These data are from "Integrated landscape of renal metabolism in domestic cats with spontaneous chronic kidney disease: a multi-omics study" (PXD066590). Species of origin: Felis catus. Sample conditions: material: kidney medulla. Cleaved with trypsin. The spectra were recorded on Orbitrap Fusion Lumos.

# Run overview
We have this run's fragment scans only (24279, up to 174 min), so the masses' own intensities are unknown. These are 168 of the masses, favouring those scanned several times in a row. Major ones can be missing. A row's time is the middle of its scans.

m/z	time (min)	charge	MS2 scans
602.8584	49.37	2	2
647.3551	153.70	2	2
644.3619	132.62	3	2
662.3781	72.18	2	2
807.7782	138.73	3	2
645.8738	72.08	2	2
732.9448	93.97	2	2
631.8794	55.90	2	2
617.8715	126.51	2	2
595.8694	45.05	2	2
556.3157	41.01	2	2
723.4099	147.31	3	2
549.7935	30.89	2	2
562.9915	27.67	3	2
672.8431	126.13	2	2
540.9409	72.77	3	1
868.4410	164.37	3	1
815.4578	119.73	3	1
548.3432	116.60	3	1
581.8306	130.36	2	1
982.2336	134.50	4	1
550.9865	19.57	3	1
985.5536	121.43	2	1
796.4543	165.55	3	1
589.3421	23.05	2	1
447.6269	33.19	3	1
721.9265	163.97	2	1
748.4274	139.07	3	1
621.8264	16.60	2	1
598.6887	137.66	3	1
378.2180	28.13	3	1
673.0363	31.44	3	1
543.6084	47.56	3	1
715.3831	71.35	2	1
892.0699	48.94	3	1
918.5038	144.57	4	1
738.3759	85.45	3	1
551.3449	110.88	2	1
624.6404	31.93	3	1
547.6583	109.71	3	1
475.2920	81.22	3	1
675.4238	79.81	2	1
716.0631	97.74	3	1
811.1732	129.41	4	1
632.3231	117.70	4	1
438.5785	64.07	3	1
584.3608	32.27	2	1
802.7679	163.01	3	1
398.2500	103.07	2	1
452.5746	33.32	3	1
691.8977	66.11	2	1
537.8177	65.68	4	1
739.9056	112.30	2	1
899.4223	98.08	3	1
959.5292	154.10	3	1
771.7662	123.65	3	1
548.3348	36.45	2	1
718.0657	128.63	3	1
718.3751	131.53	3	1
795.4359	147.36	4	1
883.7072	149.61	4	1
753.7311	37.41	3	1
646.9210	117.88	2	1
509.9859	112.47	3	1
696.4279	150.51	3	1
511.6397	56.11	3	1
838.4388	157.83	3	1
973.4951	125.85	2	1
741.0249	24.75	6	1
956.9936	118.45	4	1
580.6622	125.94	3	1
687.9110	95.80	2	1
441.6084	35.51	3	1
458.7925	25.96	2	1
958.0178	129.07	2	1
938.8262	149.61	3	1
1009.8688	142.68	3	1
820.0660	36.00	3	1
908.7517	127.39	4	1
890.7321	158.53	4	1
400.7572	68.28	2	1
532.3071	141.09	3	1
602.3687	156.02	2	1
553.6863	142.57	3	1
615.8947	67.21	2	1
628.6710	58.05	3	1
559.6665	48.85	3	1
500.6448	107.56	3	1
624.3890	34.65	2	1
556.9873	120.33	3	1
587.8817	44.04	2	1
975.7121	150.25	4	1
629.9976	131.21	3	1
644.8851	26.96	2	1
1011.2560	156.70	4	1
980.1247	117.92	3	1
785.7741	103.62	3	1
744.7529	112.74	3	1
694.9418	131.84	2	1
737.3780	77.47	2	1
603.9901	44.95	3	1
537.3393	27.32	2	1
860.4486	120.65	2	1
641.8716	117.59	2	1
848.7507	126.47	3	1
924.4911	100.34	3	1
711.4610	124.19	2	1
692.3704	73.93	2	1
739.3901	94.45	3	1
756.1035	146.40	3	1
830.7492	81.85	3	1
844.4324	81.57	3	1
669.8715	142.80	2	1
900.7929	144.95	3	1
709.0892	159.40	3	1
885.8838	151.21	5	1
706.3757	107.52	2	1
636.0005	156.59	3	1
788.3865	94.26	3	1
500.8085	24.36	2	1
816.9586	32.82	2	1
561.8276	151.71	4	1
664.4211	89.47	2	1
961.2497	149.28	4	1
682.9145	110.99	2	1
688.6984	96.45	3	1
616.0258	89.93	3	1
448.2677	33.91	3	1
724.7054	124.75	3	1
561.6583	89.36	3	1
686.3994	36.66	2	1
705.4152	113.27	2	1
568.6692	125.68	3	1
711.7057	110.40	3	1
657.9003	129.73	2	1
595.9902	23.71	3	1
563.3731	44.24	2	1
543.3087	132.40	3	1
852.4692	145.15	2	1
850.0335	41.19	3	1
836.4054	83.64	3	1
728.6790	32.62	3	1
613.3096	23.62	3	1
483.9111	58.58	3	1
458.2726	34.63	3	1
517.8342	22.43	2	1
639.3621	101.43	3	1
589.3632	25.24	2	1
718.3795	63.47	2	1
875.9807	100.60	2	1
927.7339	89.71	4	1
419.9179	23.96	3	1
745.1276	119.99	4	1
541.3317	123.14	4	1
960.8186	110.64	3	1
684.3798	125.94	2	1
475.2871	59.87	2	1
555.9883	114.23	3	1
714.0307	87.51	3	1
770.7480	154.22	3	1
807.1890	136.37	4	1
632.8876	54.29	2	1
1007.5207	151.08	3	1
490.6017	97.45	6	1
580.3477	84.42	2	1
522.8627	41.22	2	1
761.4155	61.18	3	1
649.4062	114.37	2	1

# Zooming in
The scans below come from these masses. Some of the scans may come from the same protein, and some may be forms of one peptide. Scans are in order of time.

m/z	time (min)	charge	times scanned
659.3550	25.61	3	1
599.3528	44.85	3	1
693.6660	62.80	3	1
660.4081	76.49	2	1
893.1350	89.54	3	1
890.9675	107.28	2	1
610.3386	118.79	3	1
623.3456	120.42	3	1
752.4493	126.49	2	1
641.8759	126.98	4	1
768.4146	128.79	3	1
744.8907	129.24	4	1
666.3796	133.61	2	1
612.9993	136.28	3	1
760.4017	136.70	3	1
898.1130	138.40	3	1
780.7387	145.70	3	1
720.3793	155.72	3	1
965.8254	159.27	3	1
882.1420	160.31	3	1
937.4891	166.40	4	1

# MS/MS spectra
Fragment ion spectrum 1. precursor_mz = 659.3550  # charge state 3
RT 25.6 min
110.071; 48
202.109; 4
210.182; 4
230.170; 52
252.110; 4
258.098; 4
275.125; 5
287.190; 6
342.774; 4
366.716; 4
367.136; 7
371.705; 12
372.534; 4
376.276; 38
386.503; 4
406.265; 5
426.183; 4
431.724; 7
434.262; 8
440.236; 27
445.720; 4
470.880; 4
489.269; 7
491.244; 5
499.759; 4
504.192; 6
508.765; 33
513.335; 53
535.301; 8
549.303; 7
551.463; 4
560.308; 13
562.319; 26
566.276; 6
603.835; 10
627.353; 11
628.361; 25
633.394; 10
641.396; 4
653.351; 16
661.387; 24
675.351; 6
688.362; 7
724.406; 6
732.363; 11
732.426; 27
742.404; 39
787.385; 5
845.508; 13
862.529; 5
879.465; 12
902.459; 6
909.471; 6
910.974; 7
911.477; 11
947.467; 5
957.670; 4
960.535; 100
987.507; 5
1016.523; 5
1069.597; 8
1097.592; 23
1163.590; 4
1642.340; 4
Assignments: 110.071 (immonium H) | 230.170 (intact tag) | 252.110 (internal HN) | 275.125 (internal HH) | 287.190 (b1) | 367.136 (internal HND) | 371.705 (y4++) | 376.276 (y1) | 406.265 (a2) | 431.724 (y5-NH3++) | 434.262 (b2) | 440.236 (y5++) | 499.759 (y6-H2O++) | 504.192 (internal DHHN) | 508.765 (y6++) | 513.335 (y2) | 549.303 (b8++) | 562.319 (b3) | 566.276 (y7++) | 628.361 (y3) | 633.394 (a4) | 653.351 (p-H2O+++) | 661.387 (b4) | 732.363 (b11++) | 732.426 (b5) | 742.404 (y4) | 845.508 (b6) | 879.465 (y5) | 960.535 (b7) | 1016.523 (y6) | 1069.597 (a8) | 1097.592 (b8)
Assignment: (tmt)-GFQVALDHHNDHK(tmt), 0.99

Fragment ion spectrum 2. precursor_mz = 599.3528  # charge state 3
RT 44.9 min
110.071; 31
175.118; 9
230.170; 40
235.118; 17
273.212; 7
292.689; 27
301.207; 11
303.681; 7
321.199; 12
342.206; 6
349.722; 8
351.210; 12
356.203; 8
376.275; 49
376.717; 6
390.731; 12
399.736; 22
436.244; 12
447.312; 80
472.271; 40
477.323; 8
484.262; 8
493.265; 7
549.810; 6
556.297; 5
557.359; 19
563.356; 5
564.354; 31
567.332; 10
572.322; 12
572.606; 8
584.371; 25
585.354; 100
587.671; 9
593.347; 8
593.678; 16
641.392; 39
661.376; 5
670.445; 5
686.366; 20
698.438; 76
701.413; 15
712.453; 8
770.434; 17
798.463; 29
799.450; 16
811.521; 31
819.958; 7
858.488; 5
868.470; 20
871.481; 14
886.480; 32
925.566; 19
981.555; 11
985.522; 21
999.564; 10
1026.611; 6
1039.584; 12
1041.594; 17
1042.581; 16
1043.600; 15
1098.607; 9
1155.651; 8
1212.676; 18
Assignments: 110.071 (immonium H) | 230.170 (intact tag) | 273.212 (a1) | 292.689 (y3++) | 301.207 (b1) | 321.199 (y4++) | 376.275 (y1) | 376.717 (y5-H2O++) | 436.244 (y6++) | 447.312 (y2) | 472.271 (b3) | 484.262 (y7-H2O++) | 493.265 (y7++) | 549.810 (y8++) | 557.359 (a4) | 584.371 (y3) | 585.354 (b4) | 593.347 (p-H2O+++) | 593.678 (p-NH3+++) | 641.392 (y4) | 670.445 (a5) | 698.438 (b5) | 770.434 (y5) | 811.521 (b6) | 871.481 (y6) | 925.566 (b7) | 985.522 (y7) | 1026.611 (b8) | 1098.607 (y8) | 1155.651 (b9) | 1212.676 (b10)
Assignment: (tmt)-AGNILLNTEGHAK(tmt), 0.99
Apparently also in the isolation window: (tmt)-GAVDGGLSIPHSTK(tmt), 3+, precursor 599.68. Ions: 477.323 (y2) | 564.354 (y3) | 572.322 (b4) | 686.366 (b6) | 701.413 (y4) | 798.463 (y5) | 799.450 (b7) | 886.480 (b8) | 999.564 (b9)

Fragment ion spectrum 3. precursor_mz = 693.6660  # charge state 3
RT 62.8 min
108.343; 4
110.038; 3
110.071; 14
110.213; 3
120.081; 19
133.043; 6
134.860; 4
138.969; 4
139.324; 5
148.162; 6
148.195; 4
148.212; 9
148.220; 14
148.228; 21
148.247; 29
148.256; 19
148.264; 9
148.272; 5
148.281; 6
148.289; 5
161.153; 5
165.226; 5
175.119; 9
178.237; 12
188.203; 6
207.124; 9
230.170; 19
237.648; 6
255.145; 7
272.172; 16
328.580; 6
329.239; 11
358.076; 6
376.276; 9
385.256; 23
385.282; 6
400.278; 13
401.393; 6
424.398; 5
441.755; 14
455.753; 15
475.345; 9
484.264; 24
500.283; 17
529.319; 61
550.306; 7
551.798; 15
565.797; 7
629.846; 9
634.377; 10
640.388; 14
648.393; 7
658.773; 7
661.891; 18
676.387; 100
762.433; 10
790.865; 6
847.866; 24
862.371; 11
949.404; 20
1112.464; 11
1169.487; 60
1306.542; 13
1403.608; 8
Assignments: 110.071 (immonium H) | 120.081 (immonium F) | 133.043 (immonium C(cam)) | 175.119 (y1) | 230.170 (intact tag) | 255.145 (y2-NH3) | 272.172 (y2) | 329.239 (b1) | 385.256 (y3) | 400.278 (b2) | 455.753 (b6++) | 484.264 (b7++) | 500.283 (y4) | 529.319 (b3) | 565.797 (b8++) | 648.393 (a4) | 676.387 (b4) | 847.866 (b13++) | 862.371 (y7) | 949.404 (y8) | 1112.464 (y9) | 1169.487 (y10) | 1306.542 (y11) | 1403.608 (y12)
Assignment: (tmt)-VAEFPHGYSSC(cam)DDIPR, 0.99

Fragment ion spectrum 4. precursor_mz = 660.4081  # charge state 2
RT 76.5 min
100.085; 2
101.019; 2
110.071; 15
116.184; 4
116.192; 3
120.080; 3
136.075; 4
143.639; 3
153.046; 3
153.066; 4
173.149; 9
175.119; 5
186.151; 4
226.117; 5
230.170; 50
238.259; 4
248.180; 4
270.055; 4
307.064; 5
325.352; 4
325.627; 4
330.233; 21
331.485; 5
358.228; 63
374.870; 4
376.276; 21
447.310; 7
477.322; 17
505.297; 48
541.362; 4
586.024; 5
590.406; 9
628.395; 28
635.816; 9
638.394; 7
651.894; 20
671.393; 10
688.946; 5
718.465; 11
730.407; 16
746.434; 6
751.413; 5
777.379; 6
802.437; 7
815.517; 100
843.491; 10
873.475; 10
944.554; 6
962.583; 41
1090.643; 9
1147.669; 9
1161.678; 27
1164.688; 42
Assignments: 120.080 (immonium F) | 226.117 (internal PQ) | 230.170 (intact tag) | 330.233 (a1) | 358.228 (b1) | 376.276 (y1) | 477.322 (y2) | 505.297 (b2) | 590.406 (y3) | 651.894 (p-NH3++) | 718.465 (y4) | 730.407 (b4) | 815.517 (y5) | 843.491 (b5) | 962.583 (y6)
Assignment: (tmt)-QFPQLTK(tmt), 0.99

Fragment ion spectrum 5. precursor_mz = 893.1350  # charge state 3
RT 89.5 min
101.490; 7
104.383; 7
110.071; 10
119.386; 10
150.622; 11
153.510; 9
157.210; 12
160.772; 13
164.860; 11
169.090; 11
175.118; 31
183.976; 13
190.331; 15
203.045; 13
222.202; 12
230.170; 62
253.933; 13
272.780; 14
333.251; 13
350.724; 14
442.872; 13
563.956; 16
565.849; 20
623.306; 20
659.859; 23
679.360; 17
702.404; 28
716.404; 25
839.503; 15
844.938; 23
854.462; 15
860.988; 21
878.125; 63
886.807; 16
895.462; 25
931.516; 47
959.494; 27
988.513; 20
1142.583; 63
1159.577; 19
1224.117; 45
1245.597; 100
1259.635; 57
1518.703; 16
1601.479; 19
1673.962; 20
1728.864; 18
Assignments: no assignments
Assignment: none found

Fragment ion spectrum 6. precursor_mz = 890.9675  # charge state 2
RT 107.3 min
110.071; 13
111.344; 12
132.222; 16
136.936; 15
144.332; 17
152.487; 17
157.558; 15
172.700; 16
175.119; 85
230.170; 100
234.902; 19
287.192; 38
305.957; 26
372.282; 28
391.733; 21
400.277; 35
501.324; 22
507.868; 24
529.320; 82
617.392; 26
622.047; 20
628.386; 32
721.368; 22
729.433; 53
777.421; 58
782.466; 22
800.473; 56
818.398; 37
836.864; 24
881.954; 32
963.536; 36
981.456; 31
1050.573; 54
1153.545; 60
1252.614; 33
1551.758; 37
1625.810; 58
Assignments: 175.119 (y1) | 230.170 (intact tag) | 287.192 (b1) | 372.282 (a2) | 400.277 (b2) | 501.324 (a3) | 529.320 (b3) | 628.386 (b4) | 729.433 (b5) | 782.466 (b6-H2O) | 800.473 (b6) | 818.398 (y8) | 881.954 (p-H2O++) | 963.536 (b7) | 981.456 (y9) | 1050.573 (b8) | 1153.545 (y11) | 1252.614 (y12)
Assignment: (tmt)-GLEVTAYSPLGSSDR, 0.99

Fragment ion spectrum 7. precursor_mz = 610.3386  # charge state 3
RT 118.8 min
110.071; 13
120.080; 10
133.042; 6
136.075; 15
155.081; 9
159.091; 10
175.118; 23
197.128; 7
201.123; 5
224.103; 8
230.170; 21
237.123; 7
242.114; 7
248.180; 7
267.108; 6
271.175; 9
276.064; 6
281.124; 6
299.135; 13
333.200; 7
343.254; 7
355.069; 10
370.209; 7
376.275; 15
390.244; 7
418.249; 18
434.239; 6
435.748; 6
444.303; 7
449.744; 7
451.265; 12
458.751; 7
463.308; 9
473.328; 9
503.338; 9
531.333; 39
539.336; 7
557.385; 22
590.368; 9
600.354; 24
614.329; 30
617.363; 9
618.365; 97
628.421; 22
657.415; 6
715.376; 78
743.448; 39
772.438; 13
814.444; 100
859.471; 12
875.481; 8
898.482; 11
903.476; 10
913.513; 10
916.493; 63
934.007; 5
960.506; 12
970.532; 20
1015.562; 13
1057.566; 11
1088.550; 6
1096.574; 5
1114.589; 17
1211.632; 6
Assignments: 136.075 (immonium Y) | 155.081 (internal PG) | 175.118 (y1) | 201.123 (internal SL) | 224.103 (internal SPG-H2O) | 230.170 (intact tag) | 242.114 (internal SPG) | 271.175 (y2-NH3) | 299.135 (internal PGSG) | 418.249 (b2) | 434.239 (y3-NH3) | 451.265 (y3) | 503.338 (a3) | 531.333 (b3) | 590.368 (a4) | 600.354 (b4-H2O) | 614.329 (y4) | 618.365 (b4) | 715.376 (y5) | 772.438 (b6) | 814.444 (y6) | 859.471 (b7) | 898.482 (b8-H2O) | 913.513 (y7) | 916.493 (b8) | 970.532 (y8) | 1015.562 (b9) | 1057.566 (y9) | 1096.574 (y10-H2O) | 1114.589 (y10) | 1211.632 (y11)
Assignment: (tmt)-TSLSPGSGVVTYYLR, 0.99

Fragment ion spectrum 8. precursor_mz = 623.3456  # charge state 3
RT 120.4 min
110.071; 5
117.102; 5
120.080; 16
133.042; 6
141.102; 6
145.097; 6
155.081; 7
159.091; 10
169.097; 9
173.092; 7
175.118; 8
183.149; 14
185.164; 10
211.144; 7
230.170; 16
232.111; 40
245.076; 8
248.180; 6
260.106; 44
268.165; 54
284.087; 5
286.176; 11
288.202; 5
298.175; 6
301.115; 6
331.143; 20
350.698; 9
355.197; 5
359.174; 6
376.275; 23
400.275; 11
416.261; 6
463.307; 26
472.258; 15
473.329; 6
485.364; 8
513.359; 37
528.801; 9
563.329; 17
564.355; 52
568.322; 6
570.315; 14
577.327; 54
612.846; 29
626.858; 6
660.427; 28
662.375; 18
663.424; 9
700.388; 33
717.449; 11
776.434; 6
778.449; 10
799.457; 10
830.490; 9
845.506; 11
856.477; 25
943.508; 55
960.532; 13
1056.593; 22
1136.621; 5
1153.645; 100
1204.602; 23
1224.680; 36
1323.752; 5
Assignments: 110.071 (immonium H) | 120.080 (immonium F) | 133.042 (immonium C(cam)) | 141.102 (internal AP-CO) | 145.097 (a2) | 155.081 (b2-H2O) | 169.097 (internal AP) | 173.092 (b2) | 175.118 (y1) | 183.149 (internal PL-CO) | 211.144 (internal PL) | 232.111 (internal VC(cam)-CO) | 260.106 (internal VC(cam)) | 268.165 (b3-H2O) | 286.176 (b3) | 288.202 (y2) | 298.175 (internal PLS) | 331.143 (internal C(cam)VA) | 350.698 (y5++) | 355.197 (internal PLSG) | 359.174 (internal VC(cam)V) | 416.261 (y3) | 472.258 (y8++) | 528.801 (y9++) | 563.329 (y4) | 568.322 (y10-H2O++) | 577.327 (y10++) | 612.846 (y11++) | 662.375 (y12++) | 700.388 (y5) | 799.457 (y6) | 856.477 (y7) | 943.508 (y8) | 1056.593 (y9) | 1136.621 (y10-NH3) | 1153.645 (y10) | 1224.680 (y11) | 1323.752 (y12)
Assignment: ATLVC(cam)VAPLSGVHFQLR, 0.99

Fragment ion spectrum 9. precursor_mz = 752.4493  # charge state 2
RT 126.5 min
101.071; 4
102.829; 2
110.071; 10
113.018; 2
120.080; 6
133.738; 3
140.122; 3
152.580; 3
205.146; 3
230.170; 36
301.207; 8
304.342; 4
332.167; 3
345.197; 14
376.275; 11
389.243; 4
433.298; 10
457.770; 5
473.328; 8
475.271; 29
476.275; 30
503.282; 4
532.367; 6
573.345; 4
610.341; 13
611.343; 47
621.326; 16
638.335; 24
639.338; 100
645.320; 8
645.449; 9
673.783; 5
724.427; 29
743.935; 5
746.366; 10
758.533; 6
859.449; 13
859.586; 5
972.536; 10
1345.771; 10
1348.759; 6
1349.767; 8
Assignments: 230.170 (intact tag) | 345.197 (b1) | 376.275 (y1) | 433.298 (y2) | 503.282 (a2) | 532.367 (y3) | 645.320 (b3) | 645.449 (y4) | 743.935 (p-NH3++) | 746.366 (b4) | 758.533 (y5) | 859.449 (b5) | 859.586 (y6) | 972.536 (b6)
Assignment: (tmt)-DWNTLIVGK(tmt), 0.99

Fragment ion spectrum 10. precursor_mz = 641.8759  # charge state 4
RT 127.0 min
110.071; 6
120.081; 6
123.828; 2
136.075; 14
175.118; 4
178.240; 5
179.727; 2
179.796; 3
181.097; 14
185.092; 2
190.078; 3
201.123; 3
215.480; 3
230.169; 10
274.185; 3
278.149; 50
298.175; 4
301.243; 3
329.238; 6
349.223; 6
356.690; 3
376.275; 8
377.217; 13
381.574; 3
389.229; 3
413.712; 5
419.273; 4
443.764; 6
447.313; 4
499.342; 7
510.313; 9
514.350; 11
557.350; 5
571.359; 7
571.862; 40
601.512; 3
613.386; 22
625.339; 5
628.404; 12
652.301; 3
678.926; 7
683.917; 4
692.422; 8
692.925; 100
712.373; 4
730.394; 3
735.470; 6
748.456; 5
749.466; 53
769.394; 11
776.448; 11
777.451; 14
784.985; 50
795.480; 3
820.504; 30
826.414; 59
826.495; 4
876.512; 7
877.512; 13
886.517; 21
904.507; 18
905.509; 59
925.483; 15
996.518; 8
Assignments: 110.071 (immonium H) | 175.118 (y1) | 230.169 (intact tag) | 274.185 (y2) | 301.243 (a1) | 329.238 (b1) | 356.690 (y6++) | 413.712 (y8++) | 510.313 (y4) | 514.350 (b5++) | 557.350 (b3) | 571.862 (b6++) | 625.339 (y5) | 628.404 (b7++) | 683.917 (b8-H2O++) | 692.925 (b8++) | 712.373 (y6) | 749.466 (b9++) | 769.394 (y7) | 784.985 (b10++) | 820.504 (b11++) | 826.414 (y8) | 925.483 (y9) | 996.518 (y10)
Assignment: (tmt)-VVELK(tmt)DLELAAVGGSDVHVR, 0.99

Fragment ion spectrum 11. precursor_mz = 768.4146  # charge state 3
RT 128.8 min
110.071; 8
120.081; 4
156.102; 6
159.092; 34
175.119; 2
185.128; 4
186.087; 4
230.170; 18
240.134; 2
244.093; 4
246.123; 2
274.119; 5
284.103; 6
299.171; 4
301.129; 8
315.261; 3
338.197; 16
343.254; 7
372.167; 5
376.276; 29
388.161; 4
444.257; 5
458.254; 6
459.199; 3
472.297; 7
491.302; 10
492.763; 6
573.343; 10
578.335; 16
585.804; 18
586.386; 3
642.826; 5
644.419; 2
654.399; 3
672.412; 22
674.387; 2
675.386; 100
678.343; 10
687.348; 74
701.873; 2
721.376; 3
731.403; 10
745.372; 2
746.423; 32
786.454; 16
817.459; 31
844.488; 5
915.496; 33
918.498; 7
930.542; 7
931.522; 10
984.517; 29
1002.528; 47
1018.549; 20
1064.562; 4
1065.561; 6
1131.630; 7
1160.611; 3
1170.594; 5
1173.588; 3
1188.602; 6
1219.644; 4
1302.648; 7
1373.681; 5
Assignments: 159.092 (immonium W) | 185.128 (internal AL) | 186.087 (internal NA) | 230.170 (intact tag) | 240.134 (internal AAP) | 244.093 (internal NE) | 246.123 (internal SW-CO) | 274.119 (internal SW) | 299.171 (internal NAL) | 301.129 (internal WN) | 315.261 (a1) | 338.197 (y4++) | 343.254 (b1) | 372.167 (internal WNA) | 376.276 (y1) | 388.161 (internal SWN) | 459.199 (internal SWNA) | 472.297 (b2) | 491.302 (y2) | 573.343 (b3) | 578.335 (y3) | 644.419 (a4) | 654.399 (b4-H2O) | 672.412 (b4) | 675.386 (y4) | 746.423 (y5) | 786.454 (b5) | 817.459 (y6) | 915.496 (b6) | 930.542 (y7) | 984.517 (b7-H2O) | 1002.528 (b7) | 1160.611 (a8) | 1170.594 (b8-H2O) | 1188.602 (b8) | 1302.648 (b9) | 1373.681 (b10)
Assignment: (tmt)-IETVNESWNALAAPSDK(tmt), 0.99

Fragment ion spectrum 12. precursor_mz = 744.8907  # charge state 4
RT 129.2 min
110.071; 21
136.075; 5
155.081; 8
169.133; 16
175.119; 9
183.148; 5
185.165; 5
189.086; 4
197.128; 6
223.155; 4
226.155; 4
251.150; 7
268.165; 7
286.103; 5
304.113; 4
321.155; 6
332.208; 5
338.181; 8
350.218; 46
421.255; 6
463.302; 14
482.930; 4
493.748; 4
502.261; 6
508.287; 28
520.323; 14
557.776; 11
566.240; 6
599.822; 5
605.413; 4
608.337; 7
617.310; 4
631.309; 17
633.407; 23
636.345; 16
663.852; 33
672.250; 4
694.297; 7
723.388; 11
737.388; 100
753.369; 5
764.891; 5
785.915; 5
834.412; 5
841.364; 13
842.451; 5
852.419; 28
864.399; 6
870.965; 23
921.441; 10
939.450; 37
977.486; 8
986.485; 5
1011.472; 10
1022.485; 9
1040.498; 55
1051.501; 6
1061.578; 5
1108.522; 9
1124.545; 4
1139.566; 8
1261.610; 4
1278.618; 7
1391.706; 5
Assignments: 110.071 (immonium H) | 136.075 (immonium Y) | 155.081 (internal GP) | 169.133 (internal PV-CO) | 175.119 (y1) | 185.165 (a2) | 189.086 (internal TS) | 197.128 (internal PV) | 223.155 (internal HL-CO) | 251.150 (internal HL) | 268.165 (internal GLP) | 286.103 (internal TSD-H2O) | 304.113 (internal TSD) | 321.155 (y2-NH3) | 332.208 (b3-H2O) | 338.181 (y2) | 350.218 (b3) | 421.255 (internal HLGL) | 463.302 (b4) | 508.287 (y4) | 520.323 (b5) | 566.240 (internal PAMEH) | 599.822 (b11++) | 605.413 (a6) | 633.407 (b6) | 636.345 (y5) | 663.852 (b12++) | 694.297 (internal PAMEHQ) | 737.388 (y6) | 785.915 (b14++) | 834.412 (y7-H2O) | 842.451 (b15++) | 852.419 (y7) | 870.965 (b16++) | 921.441 (y8-H2O) | 939.450 (y8) | 1022.485 (y9-H2O) | 1040.498 (y9) | 1061.578 (b10) | 1139.566 (y10)
Assignment: LVHLGLPAMEHQFPLGPVTSDTQGLYR, 0.99

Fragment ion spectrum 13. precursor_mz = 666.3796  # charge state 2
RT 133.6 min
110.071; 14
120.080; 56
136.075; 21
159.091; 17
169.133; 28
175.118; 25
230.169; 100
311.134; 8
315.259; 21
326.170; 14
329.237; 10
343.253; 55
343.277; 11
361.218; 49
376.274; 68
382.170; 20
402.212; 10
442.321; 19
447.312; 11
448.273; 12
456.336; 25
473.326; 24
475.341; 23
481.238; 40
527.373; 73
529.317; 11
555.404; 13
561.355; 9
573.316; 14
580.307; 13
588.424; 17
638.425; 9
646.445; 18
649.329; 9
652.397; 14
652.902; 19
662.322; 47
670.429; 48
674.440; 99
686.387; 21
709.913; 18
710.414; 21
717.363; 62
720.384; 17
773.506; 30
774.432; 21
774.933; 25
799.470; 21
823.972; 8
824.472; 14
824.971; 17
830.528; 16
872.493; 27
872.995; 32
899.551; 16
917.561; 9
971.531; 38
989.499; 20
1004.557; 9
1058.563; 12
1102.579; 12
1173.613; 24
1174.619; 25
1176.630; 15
Assignments: 159.091 (immonium W) | 175.118 (y1) | 230.169 (intact tag) | 315.259 (a1) | 343.253 (b1) | 361.218 (y3) | 442.321 (b2) | 555.404 (b3) | 662.322 (y5) | 670.429 (b4) | 971.531 (b6) | 989.499 (y8) | 1058.563 (b7)
Assignment: (tmt)-LVLDWDSVR, 0.99

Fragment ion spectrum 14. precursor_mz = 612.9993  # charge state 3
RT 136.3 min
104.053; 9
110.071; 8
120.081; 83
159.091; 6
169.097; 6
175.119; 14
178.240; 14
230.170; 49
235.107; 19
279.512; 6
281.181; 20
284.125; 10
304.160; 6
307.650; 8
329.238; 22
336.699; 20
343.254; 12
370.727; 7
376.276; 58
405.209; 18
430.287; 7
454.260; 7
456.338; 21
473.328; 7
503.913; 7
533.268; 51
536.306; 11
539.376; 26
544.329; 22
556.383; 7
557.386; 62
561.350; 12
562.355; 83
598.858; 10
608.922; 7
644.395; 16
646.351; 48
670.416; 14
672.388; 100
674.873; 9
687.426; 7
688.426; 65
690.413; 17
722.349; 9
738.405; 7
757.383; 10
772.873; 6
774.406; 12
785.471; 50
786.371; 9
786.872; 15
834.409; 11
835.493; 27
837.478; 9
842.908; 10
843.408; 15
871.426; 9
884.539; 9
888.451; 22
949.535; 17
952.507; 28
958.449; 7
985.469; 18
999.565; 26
Assignments: 104.053 (immonium M) | 120.081 (immonium F) | 175.119 (y1) | 230.170 (intact tag) | 304.160 (y2) | 343.254 (b1) | 405.209 (y3) | 456.338 (b2) | 533.268 (y4) | 539.376 (b3-H2O) | 557.386 (b3) | 646.351 (y5) | 670.416 (b4-H2O) | 688.426 (b4) | 757.383 (y6-NH3) | 774.406 (y6) | 835.493 (b5) | 871.426 (y7-NH3) | 888.451 (y7) | 949.535 (b6) | 985.469 (y8-NH3)
Assignment: (tmt)-LLTMFNNQLQTER, 0.99
Apparently also in the isolation window: (tmt)-VTNQLVDFQWK(tmt), 3+, precursor 612.69. Ions: 376.276 (y1) | 430.287 (b2) | 544.329 (b3) | 562.355 (y2) | 672.388 (b4) | 690.413 (y3) | 785.471 (b5) | 837.478 (y4) | 884.539 (b6) | 952.507 (y5) | 999.565 (b7)

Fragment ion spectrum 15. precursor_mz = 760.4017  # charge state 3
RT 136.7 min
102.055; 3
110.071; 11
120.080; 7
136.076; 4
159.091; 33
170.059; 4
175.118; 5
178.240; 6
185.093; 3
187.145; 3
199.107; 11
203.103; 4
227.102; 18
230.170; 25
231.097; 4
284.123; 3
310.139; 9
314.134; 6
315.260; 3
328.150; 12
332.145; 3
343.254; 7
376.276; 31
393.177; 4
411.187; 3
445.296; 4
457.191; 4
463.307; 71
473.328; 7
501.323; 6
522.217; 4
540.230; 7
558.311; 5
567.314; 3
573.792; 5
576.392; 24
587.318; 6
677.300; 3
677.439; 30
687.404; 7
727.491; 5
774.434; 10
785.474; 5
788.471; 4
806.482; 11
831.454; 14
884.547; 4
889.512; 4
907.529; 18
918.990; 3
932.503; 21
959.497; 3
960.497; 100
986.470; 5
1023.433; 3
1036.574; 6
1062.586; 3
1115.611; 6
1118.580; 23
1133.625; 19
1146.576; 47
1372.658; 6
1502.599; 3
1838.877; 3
Assignments: 102.055 (immonium E) | 159.091 (immonium W) | 199.107 (internal PE-CO) | 203.103 (internal ET-CO) | 227.102 (internal PE) | 230.170 (intact tag) | 231.097 (internal ET) | 310.139 (internal PET-H2O) | 314.134 (internal TET-H2O) | 315.260 (a1) | 328.150 (internal PET) | 332.145 (internal TET) | 343.254 (b1) | 376.276 (y1) | 445.296 (y2-H2O) | 457.191 (internal PETE) | 463.307 (y2) | 473.328 (a3) | 501.323 (b3) | 558.311 (y8-H2O++) | 567.314 (y8++) | 576.392 (y3) | 677.439 (y4) | 687.404 (b4) | 774.434 (b5) | 788.471 (y5-H2O) | 806.482 (y5) | 831.454 (b6) | 889.512 (y6-H2O) | 907.529 (y6) | 932.503 (a7) | 960.497 (b7) | 1036.574 (y7) | 1115.611 (y8-H2O) | 1118.580 (a8) | 1133.625 (y8) | 1146.576 (b8)
Assignment: (tmt)-LGTWSGEWPETETISK(tmt), 0.99

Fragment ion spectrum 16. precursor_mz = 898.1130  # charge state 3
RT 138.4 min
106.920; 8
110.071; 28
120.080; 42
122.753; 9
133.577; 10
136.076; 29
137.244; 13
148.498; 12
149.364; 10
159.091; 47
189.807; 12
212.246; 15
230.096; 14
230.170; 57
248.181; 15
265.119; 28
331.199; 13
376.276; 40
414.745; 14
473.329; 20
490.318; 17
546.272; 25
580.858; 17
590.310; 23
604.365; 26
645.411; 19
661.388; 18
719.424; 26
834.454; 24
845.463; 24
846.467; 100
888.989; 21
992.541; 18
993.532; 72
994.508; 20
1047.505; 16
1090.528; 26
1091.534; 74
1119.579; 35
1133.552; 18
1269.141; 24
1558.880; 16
Assignments: 120.080 (immonium F) | 136.076 (immonium Y) | 159.091 (immonium W) | 230.170 (intact tag) | 265.119 (internal YT) | 376.276 (y1) | 490.318 (y2) | 546.272 (y7++) | 604.365 (b4) | 661.388 (b5) | 719.424 (y4) | 834.454 (y5) | 846.467 (b7) | 993.532 (b8) | 1091.534 (y7)
Assignment: (tmt)-AGFVGGQFWSAYTPC(cam)DTQNK(tmt), 0.90

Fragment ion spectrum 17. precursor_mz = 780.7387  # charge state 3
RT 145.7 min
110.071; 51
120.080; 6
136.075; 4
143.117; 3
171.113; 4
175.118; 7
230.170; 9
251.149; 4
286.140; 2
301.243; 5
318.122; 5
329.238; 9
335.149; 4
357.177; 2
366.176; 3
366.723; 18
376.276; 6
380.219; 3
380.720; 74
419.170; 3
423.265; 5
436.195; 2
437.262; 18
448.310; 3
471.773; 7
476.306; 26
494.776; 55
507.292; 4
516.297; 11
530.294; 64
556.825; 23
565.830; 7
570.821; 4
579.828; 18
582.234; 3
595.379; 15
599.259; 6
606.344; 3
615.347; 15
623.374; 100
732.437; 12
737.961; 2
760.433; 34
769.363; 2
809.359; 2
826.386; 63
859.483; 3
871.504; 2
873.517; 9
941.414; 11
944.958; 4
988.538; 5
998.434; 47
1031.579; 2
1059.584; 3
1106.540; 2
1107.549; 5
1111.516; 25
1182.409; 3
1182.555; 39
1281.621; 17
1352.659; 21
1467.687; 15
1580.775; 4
Assignments: 110.071 (immonium H) | 120.080 (immonium F) | 136.075 (immonium Y) | 143.117 (internal AV-CO) | 171.113 (internal AV) | 175.118 (y1) | 230.170 (intact tag) | 251.149 (internal HL) | 286.140 (internal N(deam)AV) | 301.243 (a1) | 318.122 (y2-NH3) | 329.238 (b1) | 335.149 (y2) | 357.177 (internal N(deam)AVA) | 366.176 (internal HLN(deam)) | 380.720 (b4++) | 419.170 (y3-NH3) | 436.195 (y3) | 437.262 (b5++) | 448.310 (a2) | 476.306 (b2) | 494.776 (b6++) | 530.294 (b7++) | 570.821 (b8-H2O++) | 579.828 (b8++) | 582.234 (y4-NH3) | 595.379 (a3) | 599.259 (y4) | 606.344 (b9-H2O++) | 615.347 (b9++) | 623.374 (b3) | 732.437 (a4) | 760.433 (b4) | 769.363 (y6) | 809.359 (y7-NH3) | 826.386 (y7) | 873.517 (b5) | 941.414 (y8) | 988.538 (b6) | 998.434 (y9) | 1031.579 (a7) | 1059.584 (b7) | 1111.516 (y10) | 1182.555 (y11) | 1281.621 (y12) | 1352.659 (y13) | 1467.687 (y14) | 1580.775 (y15)
Assignment: (tmt)-VFFHLN(deam)AVALGDGGLYTC(cam)R, 0.99

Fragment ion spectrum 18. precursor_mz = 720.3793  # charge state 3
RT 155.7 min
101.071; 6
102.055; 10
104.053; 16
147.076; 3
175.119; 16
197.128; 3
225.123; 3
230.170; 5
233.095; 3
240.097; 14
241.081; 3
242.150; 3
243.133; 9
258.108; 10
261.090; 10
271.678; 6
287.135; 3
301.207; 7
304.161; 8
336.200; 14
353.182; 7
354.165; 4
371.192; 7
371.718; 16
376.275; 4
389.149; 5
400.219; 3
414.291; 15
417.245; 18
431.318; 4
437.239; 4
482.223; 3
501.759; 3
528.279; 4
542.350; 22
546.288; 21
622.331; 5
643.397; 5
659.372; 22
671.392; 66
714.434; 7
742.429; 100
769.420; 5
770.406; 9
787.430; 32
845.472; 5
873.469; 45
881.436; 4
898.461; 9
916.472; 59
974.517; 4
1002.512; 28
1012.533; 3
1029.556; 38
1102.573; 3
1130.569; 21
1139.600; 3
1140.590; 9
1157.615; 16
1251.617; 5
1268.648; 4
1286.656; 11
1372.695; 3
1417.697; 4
Assignments: 101.071 (immonium Q) | 102.055 (immonium E) | 104.053 (immonium M) | 175.119 (y1) | 225.123 (internal LE-H2O) | 230.170 (intact tag) | 233.095 (internal ME-CO) | 240.097 (internal QE-H2O) | 242.150 (internal LQ) | 243.133 (internal LE) | 258.108 (internal QE) | 261.090 (internal ME) | 287.135 (y2-NH3) | 301.207 (b1) | 304.161 (y2) | 353.182 (internal LQE-H2O) | 371.192 (internal LQE) | 389.149 (internal MEQ) | 400.219 (y3-NH3) | 414.291 (b2) | 417.245 (y3) | 528.279 (y4-H2O) | 542.350 (b3) | 546.288 (y4) | 643.397 (a4) | 659.372 (y5) | 671.392 (b4) | 714.434 (a5) | 742.429 (b5) | 769.420 (y6-H2O) | 770.406 (y6-NH3) | 787.430 (y6) | 845.472 (a6) | 873.469 (b6) | 898.461 (y7-H2O) | 916.472 (y7) | 974.517 (a7) | 1002.512 (b7) | 1012.533 (y8-NH3) | 1029.556 (y8) | 1102.573 (a8) | 1130.569 (b8) | 1139.600 (y9-H2O) | 1140.590 (y9-NH3) | 1157.615 (y9) | 1268.648 (y10-H2O) | 1286.656 (y10) | 1372.695 (b10) | 1417.697 (y11)
Assignment: (tmt)-ALQEAMEQLEQLELER, 0.99

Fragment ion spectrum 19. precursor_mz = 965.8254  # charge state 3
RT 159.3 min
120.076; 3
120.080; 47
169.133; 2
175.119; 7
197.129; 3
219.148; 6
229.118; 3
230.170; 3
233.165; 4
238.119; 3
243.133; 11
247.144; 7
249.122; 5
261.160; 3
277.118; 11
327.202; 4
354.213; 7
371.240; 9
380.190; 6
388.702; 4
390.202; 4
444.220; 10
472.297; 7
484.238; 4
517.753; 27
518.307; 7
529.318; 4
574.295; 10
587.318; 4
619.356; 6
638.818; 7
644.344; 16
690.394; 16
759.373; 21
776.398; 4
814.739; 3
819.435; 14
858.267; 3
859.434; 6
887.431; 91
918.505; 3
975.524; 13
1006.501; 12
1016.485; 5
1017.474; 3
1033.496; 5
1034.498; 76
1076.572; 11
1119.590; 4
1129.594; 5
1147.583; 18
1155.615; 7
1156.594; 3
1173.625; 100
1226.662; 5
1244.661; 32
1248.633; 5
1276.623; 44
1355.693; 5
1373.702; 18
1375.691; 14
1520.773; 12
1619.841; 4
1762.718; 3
Assignments: 120.080 (immonium F) | 169.133 (internal PV-CO) | 175.119 (y1) | 197.129 (internal PV) | 219.148 (internal VF-CO) | 229.118 (internal EV) | 230.170 (intact tag) | 233.165 (internal FL-CO) | 243.133 (internal LE) | 247.144 (internal VF) | 249.122 (internal TF) | 261.160 (internal FL) | 277.118 (internal FE) | 354.213 (y3-NH3) | 371.240 (y3) | 390.202 (internal FLE) | 472.297 (b2) | 484.238 (internal PTGVE) | 518.307 (y4) | 529.318 (b3) | 587.318 (y11++) | 619.356 (y5) | 644.344 (b4) | 690.394 (y6) | 759.373 (b5) | 819.435 (y7) | 859.434 (a6) | 887.431 (b6) | 918.505 (y8) | 975.524 (y9) | 1006.501 (a7) | 1016.485 (b7-H2O) | 1017.474 (b7-NH3) | 1034.498 (b7) | 1076.572 (y10) | 1119.590 (a8) | 1147.583 (b8) | 1155.615 (y11-H2O) | 1156.594 (y11-NH3) | 1173.625 (y11) | 1226.662 (y12-H2O) | 1244.661 (y12) | 1248.633 (a9) | 1276.623 (b9) | 1355.693 (y13-H2O) | 1373.702 (y13) | 1375.691 (b10) | 1520.773 (y14) | 1619.841 (y15)
Assignment: (tmt)-LEGDDQFLEVFEAPTGVEATFPVR, 0.99

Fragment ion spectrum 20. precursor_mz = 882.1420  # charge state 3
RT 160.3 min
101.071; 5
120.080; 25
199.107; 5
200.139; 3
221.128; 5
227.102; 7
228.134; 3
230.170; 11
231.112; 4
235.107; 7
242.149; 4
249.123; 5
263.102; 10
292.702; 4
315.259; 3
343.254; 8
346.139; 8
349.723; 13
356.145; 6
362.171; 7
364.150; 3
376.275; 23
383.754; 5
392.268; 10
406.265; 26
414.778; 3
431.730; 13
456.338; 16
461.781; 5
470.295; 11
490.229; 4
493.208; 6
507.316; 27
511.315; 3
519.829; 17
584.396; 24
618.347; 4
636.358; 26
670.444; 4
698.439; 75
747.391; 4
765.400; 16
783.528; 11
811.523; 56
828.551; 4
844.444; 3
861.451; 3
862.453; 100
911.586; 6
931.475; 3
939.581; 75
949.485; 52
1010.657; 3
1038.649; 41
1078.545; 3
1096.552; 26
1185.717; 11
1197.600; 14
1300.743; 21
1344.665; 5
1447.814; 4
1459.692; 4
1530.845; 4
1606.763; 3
Assignments: 101.071 (immonium Q) | 120.080 (immonium F) | 199.107 (internal PE-CO) | 200.139 (internal NI-CO) | 221.128 (internal FT-CO) | 227.102 (internal PE) | 228.134 (internal NI) | 230.170 (intact tag) | 231.112 (internal FT-H2O) | 235.107 (internal FS) | 242.149 (internal LQ) | 249.123 (internal FT) | 263.102 (internal FD) | 315.259 (a1) | 343.254 (b1) | 346.139 (internal DFT-H2O) | 356.145 (internal PEE) | 362.171 (internal VFD) | 364.150 (internal DFT) | 376.275 (y1) | 431.730 (y5++) | 456.338 (b2) | 490.229 (internal QVFD) | 507.316 (y2) | 584.396 (b3) | 618.347 (y3-H2O) | 636.358 (y3) | 670.444 (a4) | 698.439 (b4) | 747.391 (y4-H2O) | 765.400 (y4) | 783.528 (a5) | 811.523 (b5) | 844.444 (y5-H2O) | 862.453 (y5) | 911.586 (a6) | 931.475 (y6-H2O) | 939.581 (b6) | 949.485 (y6) | 1010.657 (a7) | 1038.649 (b7) | 1078.545 (y7-H2O) | 1096.552 (y7) | 1185.717 (b8) | 1197.600 (y8) | 1300.743 (b9) | 1344.665 (y9) | 1447.814 (b10) | 1459.692 (y10) | 1530.845 (b11-H2O) | 1606.763 (y11)
Assignment: (tmt)-ILQNIQVFDFTFSPEEMK(tmt), 0.99

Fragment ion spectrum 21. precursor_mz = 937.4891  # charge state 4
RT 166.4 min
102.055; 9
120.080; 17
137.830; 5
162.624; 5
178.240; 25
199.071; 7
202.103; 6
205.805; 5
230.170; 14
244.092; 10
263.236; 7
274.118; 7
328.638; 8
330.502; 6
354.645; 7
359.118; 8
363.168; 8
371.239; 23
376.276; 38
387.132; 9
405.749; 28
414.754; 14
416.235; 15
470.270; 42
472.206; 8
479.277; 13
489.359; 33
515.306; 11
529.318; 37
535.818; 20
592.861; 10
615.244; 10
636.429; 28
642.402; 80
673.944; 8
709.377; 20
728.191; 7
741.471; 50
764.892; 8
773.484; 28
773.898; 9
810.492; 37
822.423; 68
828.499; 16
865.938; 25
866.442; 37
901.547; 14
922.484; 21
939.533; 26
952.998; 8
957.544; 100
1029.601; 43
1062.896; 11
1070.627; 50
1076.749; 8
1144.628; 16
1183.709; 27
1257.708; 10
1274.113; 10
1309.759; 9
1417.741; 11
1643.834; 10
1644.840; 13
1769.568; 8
Assignments: 102.055 (immonium E) | 120.080 (immonium F) | 230.170 (intact tag) | 244.092 (internal NE) | 359.118 (internal DNE) | 363.168 (internal GSFA) | 376.276 (y1) | 387.132 (internal PEC(cam)) | 416.235 (b2) | 472.206 (internal DNEL) | 489.359 (y2) | 515.306 (y7++) | 529.318 (b3) | 615.244 (internal PEC(cam)LD) | 636.429 (y3) | 642.402 (b4) | 709.377 (y10++) | 741.471 (b5) | 764.892 (y11-H2O++) | 773.484 (y4) | 773.898 (y11++) | 810.492 (b6-H2O) | 822.423 (y12++) | 828.499 (b6) | 865.938 (y13++) | 866.442 (y13++ isotope) | 901.547 (y5) | 922.484 (y14++) | 939.533 (b7-H2O) | 957.544 (b7) | 1029.601 (y7) | 1070.627 (b8) | 1144.628 (y8) | 1183.709 (b9) | 1257.708 (y9) | 1274.113 (y21-NH3++) | 1309.759 (b11-H2O) | 1417.741 (y10) | 1643.834 (y12) | 1644.840 (y12 isotope)
Assignment: (tmt)-ADIIVSELLGSFADNELSPEC(cam)LDGAQHFLK(tmt), 0.99

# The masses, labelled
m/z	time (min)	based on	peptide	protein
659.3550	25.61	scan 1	(tmt)-GFQVALDHHNDHK(tmt)	ACO1
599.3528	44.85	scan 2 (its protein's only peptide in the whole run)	(tmt)-AGNILLNTEGHAK(tmt)	STK3 (rests on one peptide)
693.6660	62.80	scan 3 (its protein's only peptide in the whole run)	(tmt)-VAEFPHGYSSC(cam)DDIPR	PXDN (rests on one peptide)
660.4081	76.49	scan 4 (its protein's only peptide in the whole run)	(tmt)-QFPQLTK(tmt)	NDUFB2 (rests on one peptide)
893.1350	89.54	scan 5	no label	-
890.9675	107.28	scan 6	(tmt)-GLEVTAYSPLGSSDR	AKR1A1
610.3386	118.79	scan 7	(tmt)-TSLSPGSGVVTYYLR	ACO1
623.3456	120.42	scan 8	ATLVC(cam)VAPLSGVHFQLR	A1BG
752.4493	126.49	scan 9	(tmt)-DWNTLIVGK(tmt)	PRMT5
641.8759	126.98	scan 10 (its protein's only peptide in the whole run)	(tmt)-VVELK(tmt)DLELAAVGGSDVHVR	MECR (rests on one peptide)
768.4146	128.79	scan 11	(tmt)-IETVNESWNALAAPSDK(tmt)	ACO1
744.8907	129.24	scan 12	LVHLGLPAMEHQFPLGPVTSDTQGLYR	A1BG
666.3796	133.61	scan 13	(tmt)-LVLDWDSVR	ARHGAP17
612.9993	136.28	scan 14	(tmt)-LLTMFNNQLQTER	DPEP1
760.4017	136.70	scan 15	(tmt)-LGTWSGEWPETETISK(tmt)	FCGRT
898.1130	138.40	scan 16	(tmt)-AGFVGGQFWSAYTPC(cam)DTQNK(tmt)	DPEP1
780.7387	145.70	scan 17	(tmt)-VFFHLN(deam)AVALGDGGLYTC(cam)R	A1BG
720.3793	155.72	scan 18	(tmt)-ALQEAMEQLEQLELER	SWAP70
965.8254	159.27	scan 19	(tmt)-LEGDDQFLEVFEAPTGVEATFPVR	A1BG
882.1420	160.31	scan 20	(tmt)-ILQNIQVFDFTFSPEEMK(tmt)	AKR1A1
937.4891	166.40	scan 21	(tmt)-ADIIVSELLGSFADNELSPEC(cam)LDGAQHFLK(tmt)	PRMT5

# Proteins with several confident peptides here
- Scans 1, 7 and 11: 3 peptides of Iron-responsive element-binding protein 1 (ACO1, A0ABI7X6T6). These scans cover residues 401-413, 502-516 and 649-665 of its 922 residues.
- Scans 6 and 20: 2 peptides of Aldo-keto reductase family 1 member A1 (AKR1A1, A0ABI8A0B5). These scans cover residues 204-218 and 270-287 of its 325 residues.
- Scans 8, 12, 17 and 19: 4 peptides of Ig-like domain-containing protein (A1BG, A0ABI8APP3). These scans cover residues 69-95, 155-178, 232-248 and 266-284 of its 503 residues.
- Scans 9 and 21: 2 peptides of Protein arginine N-methyltransferase 5 (PRMT5, A0ABI7XKM1). These scans cover residues 77-85 and 429-458 of its 637 residues.
- Scans 14 and 16: 2 peptides of Dipeptidase (DPEP1, A0ABI7VQ74). These scans cover residues 98-110 and 128-147 of its 465 residues.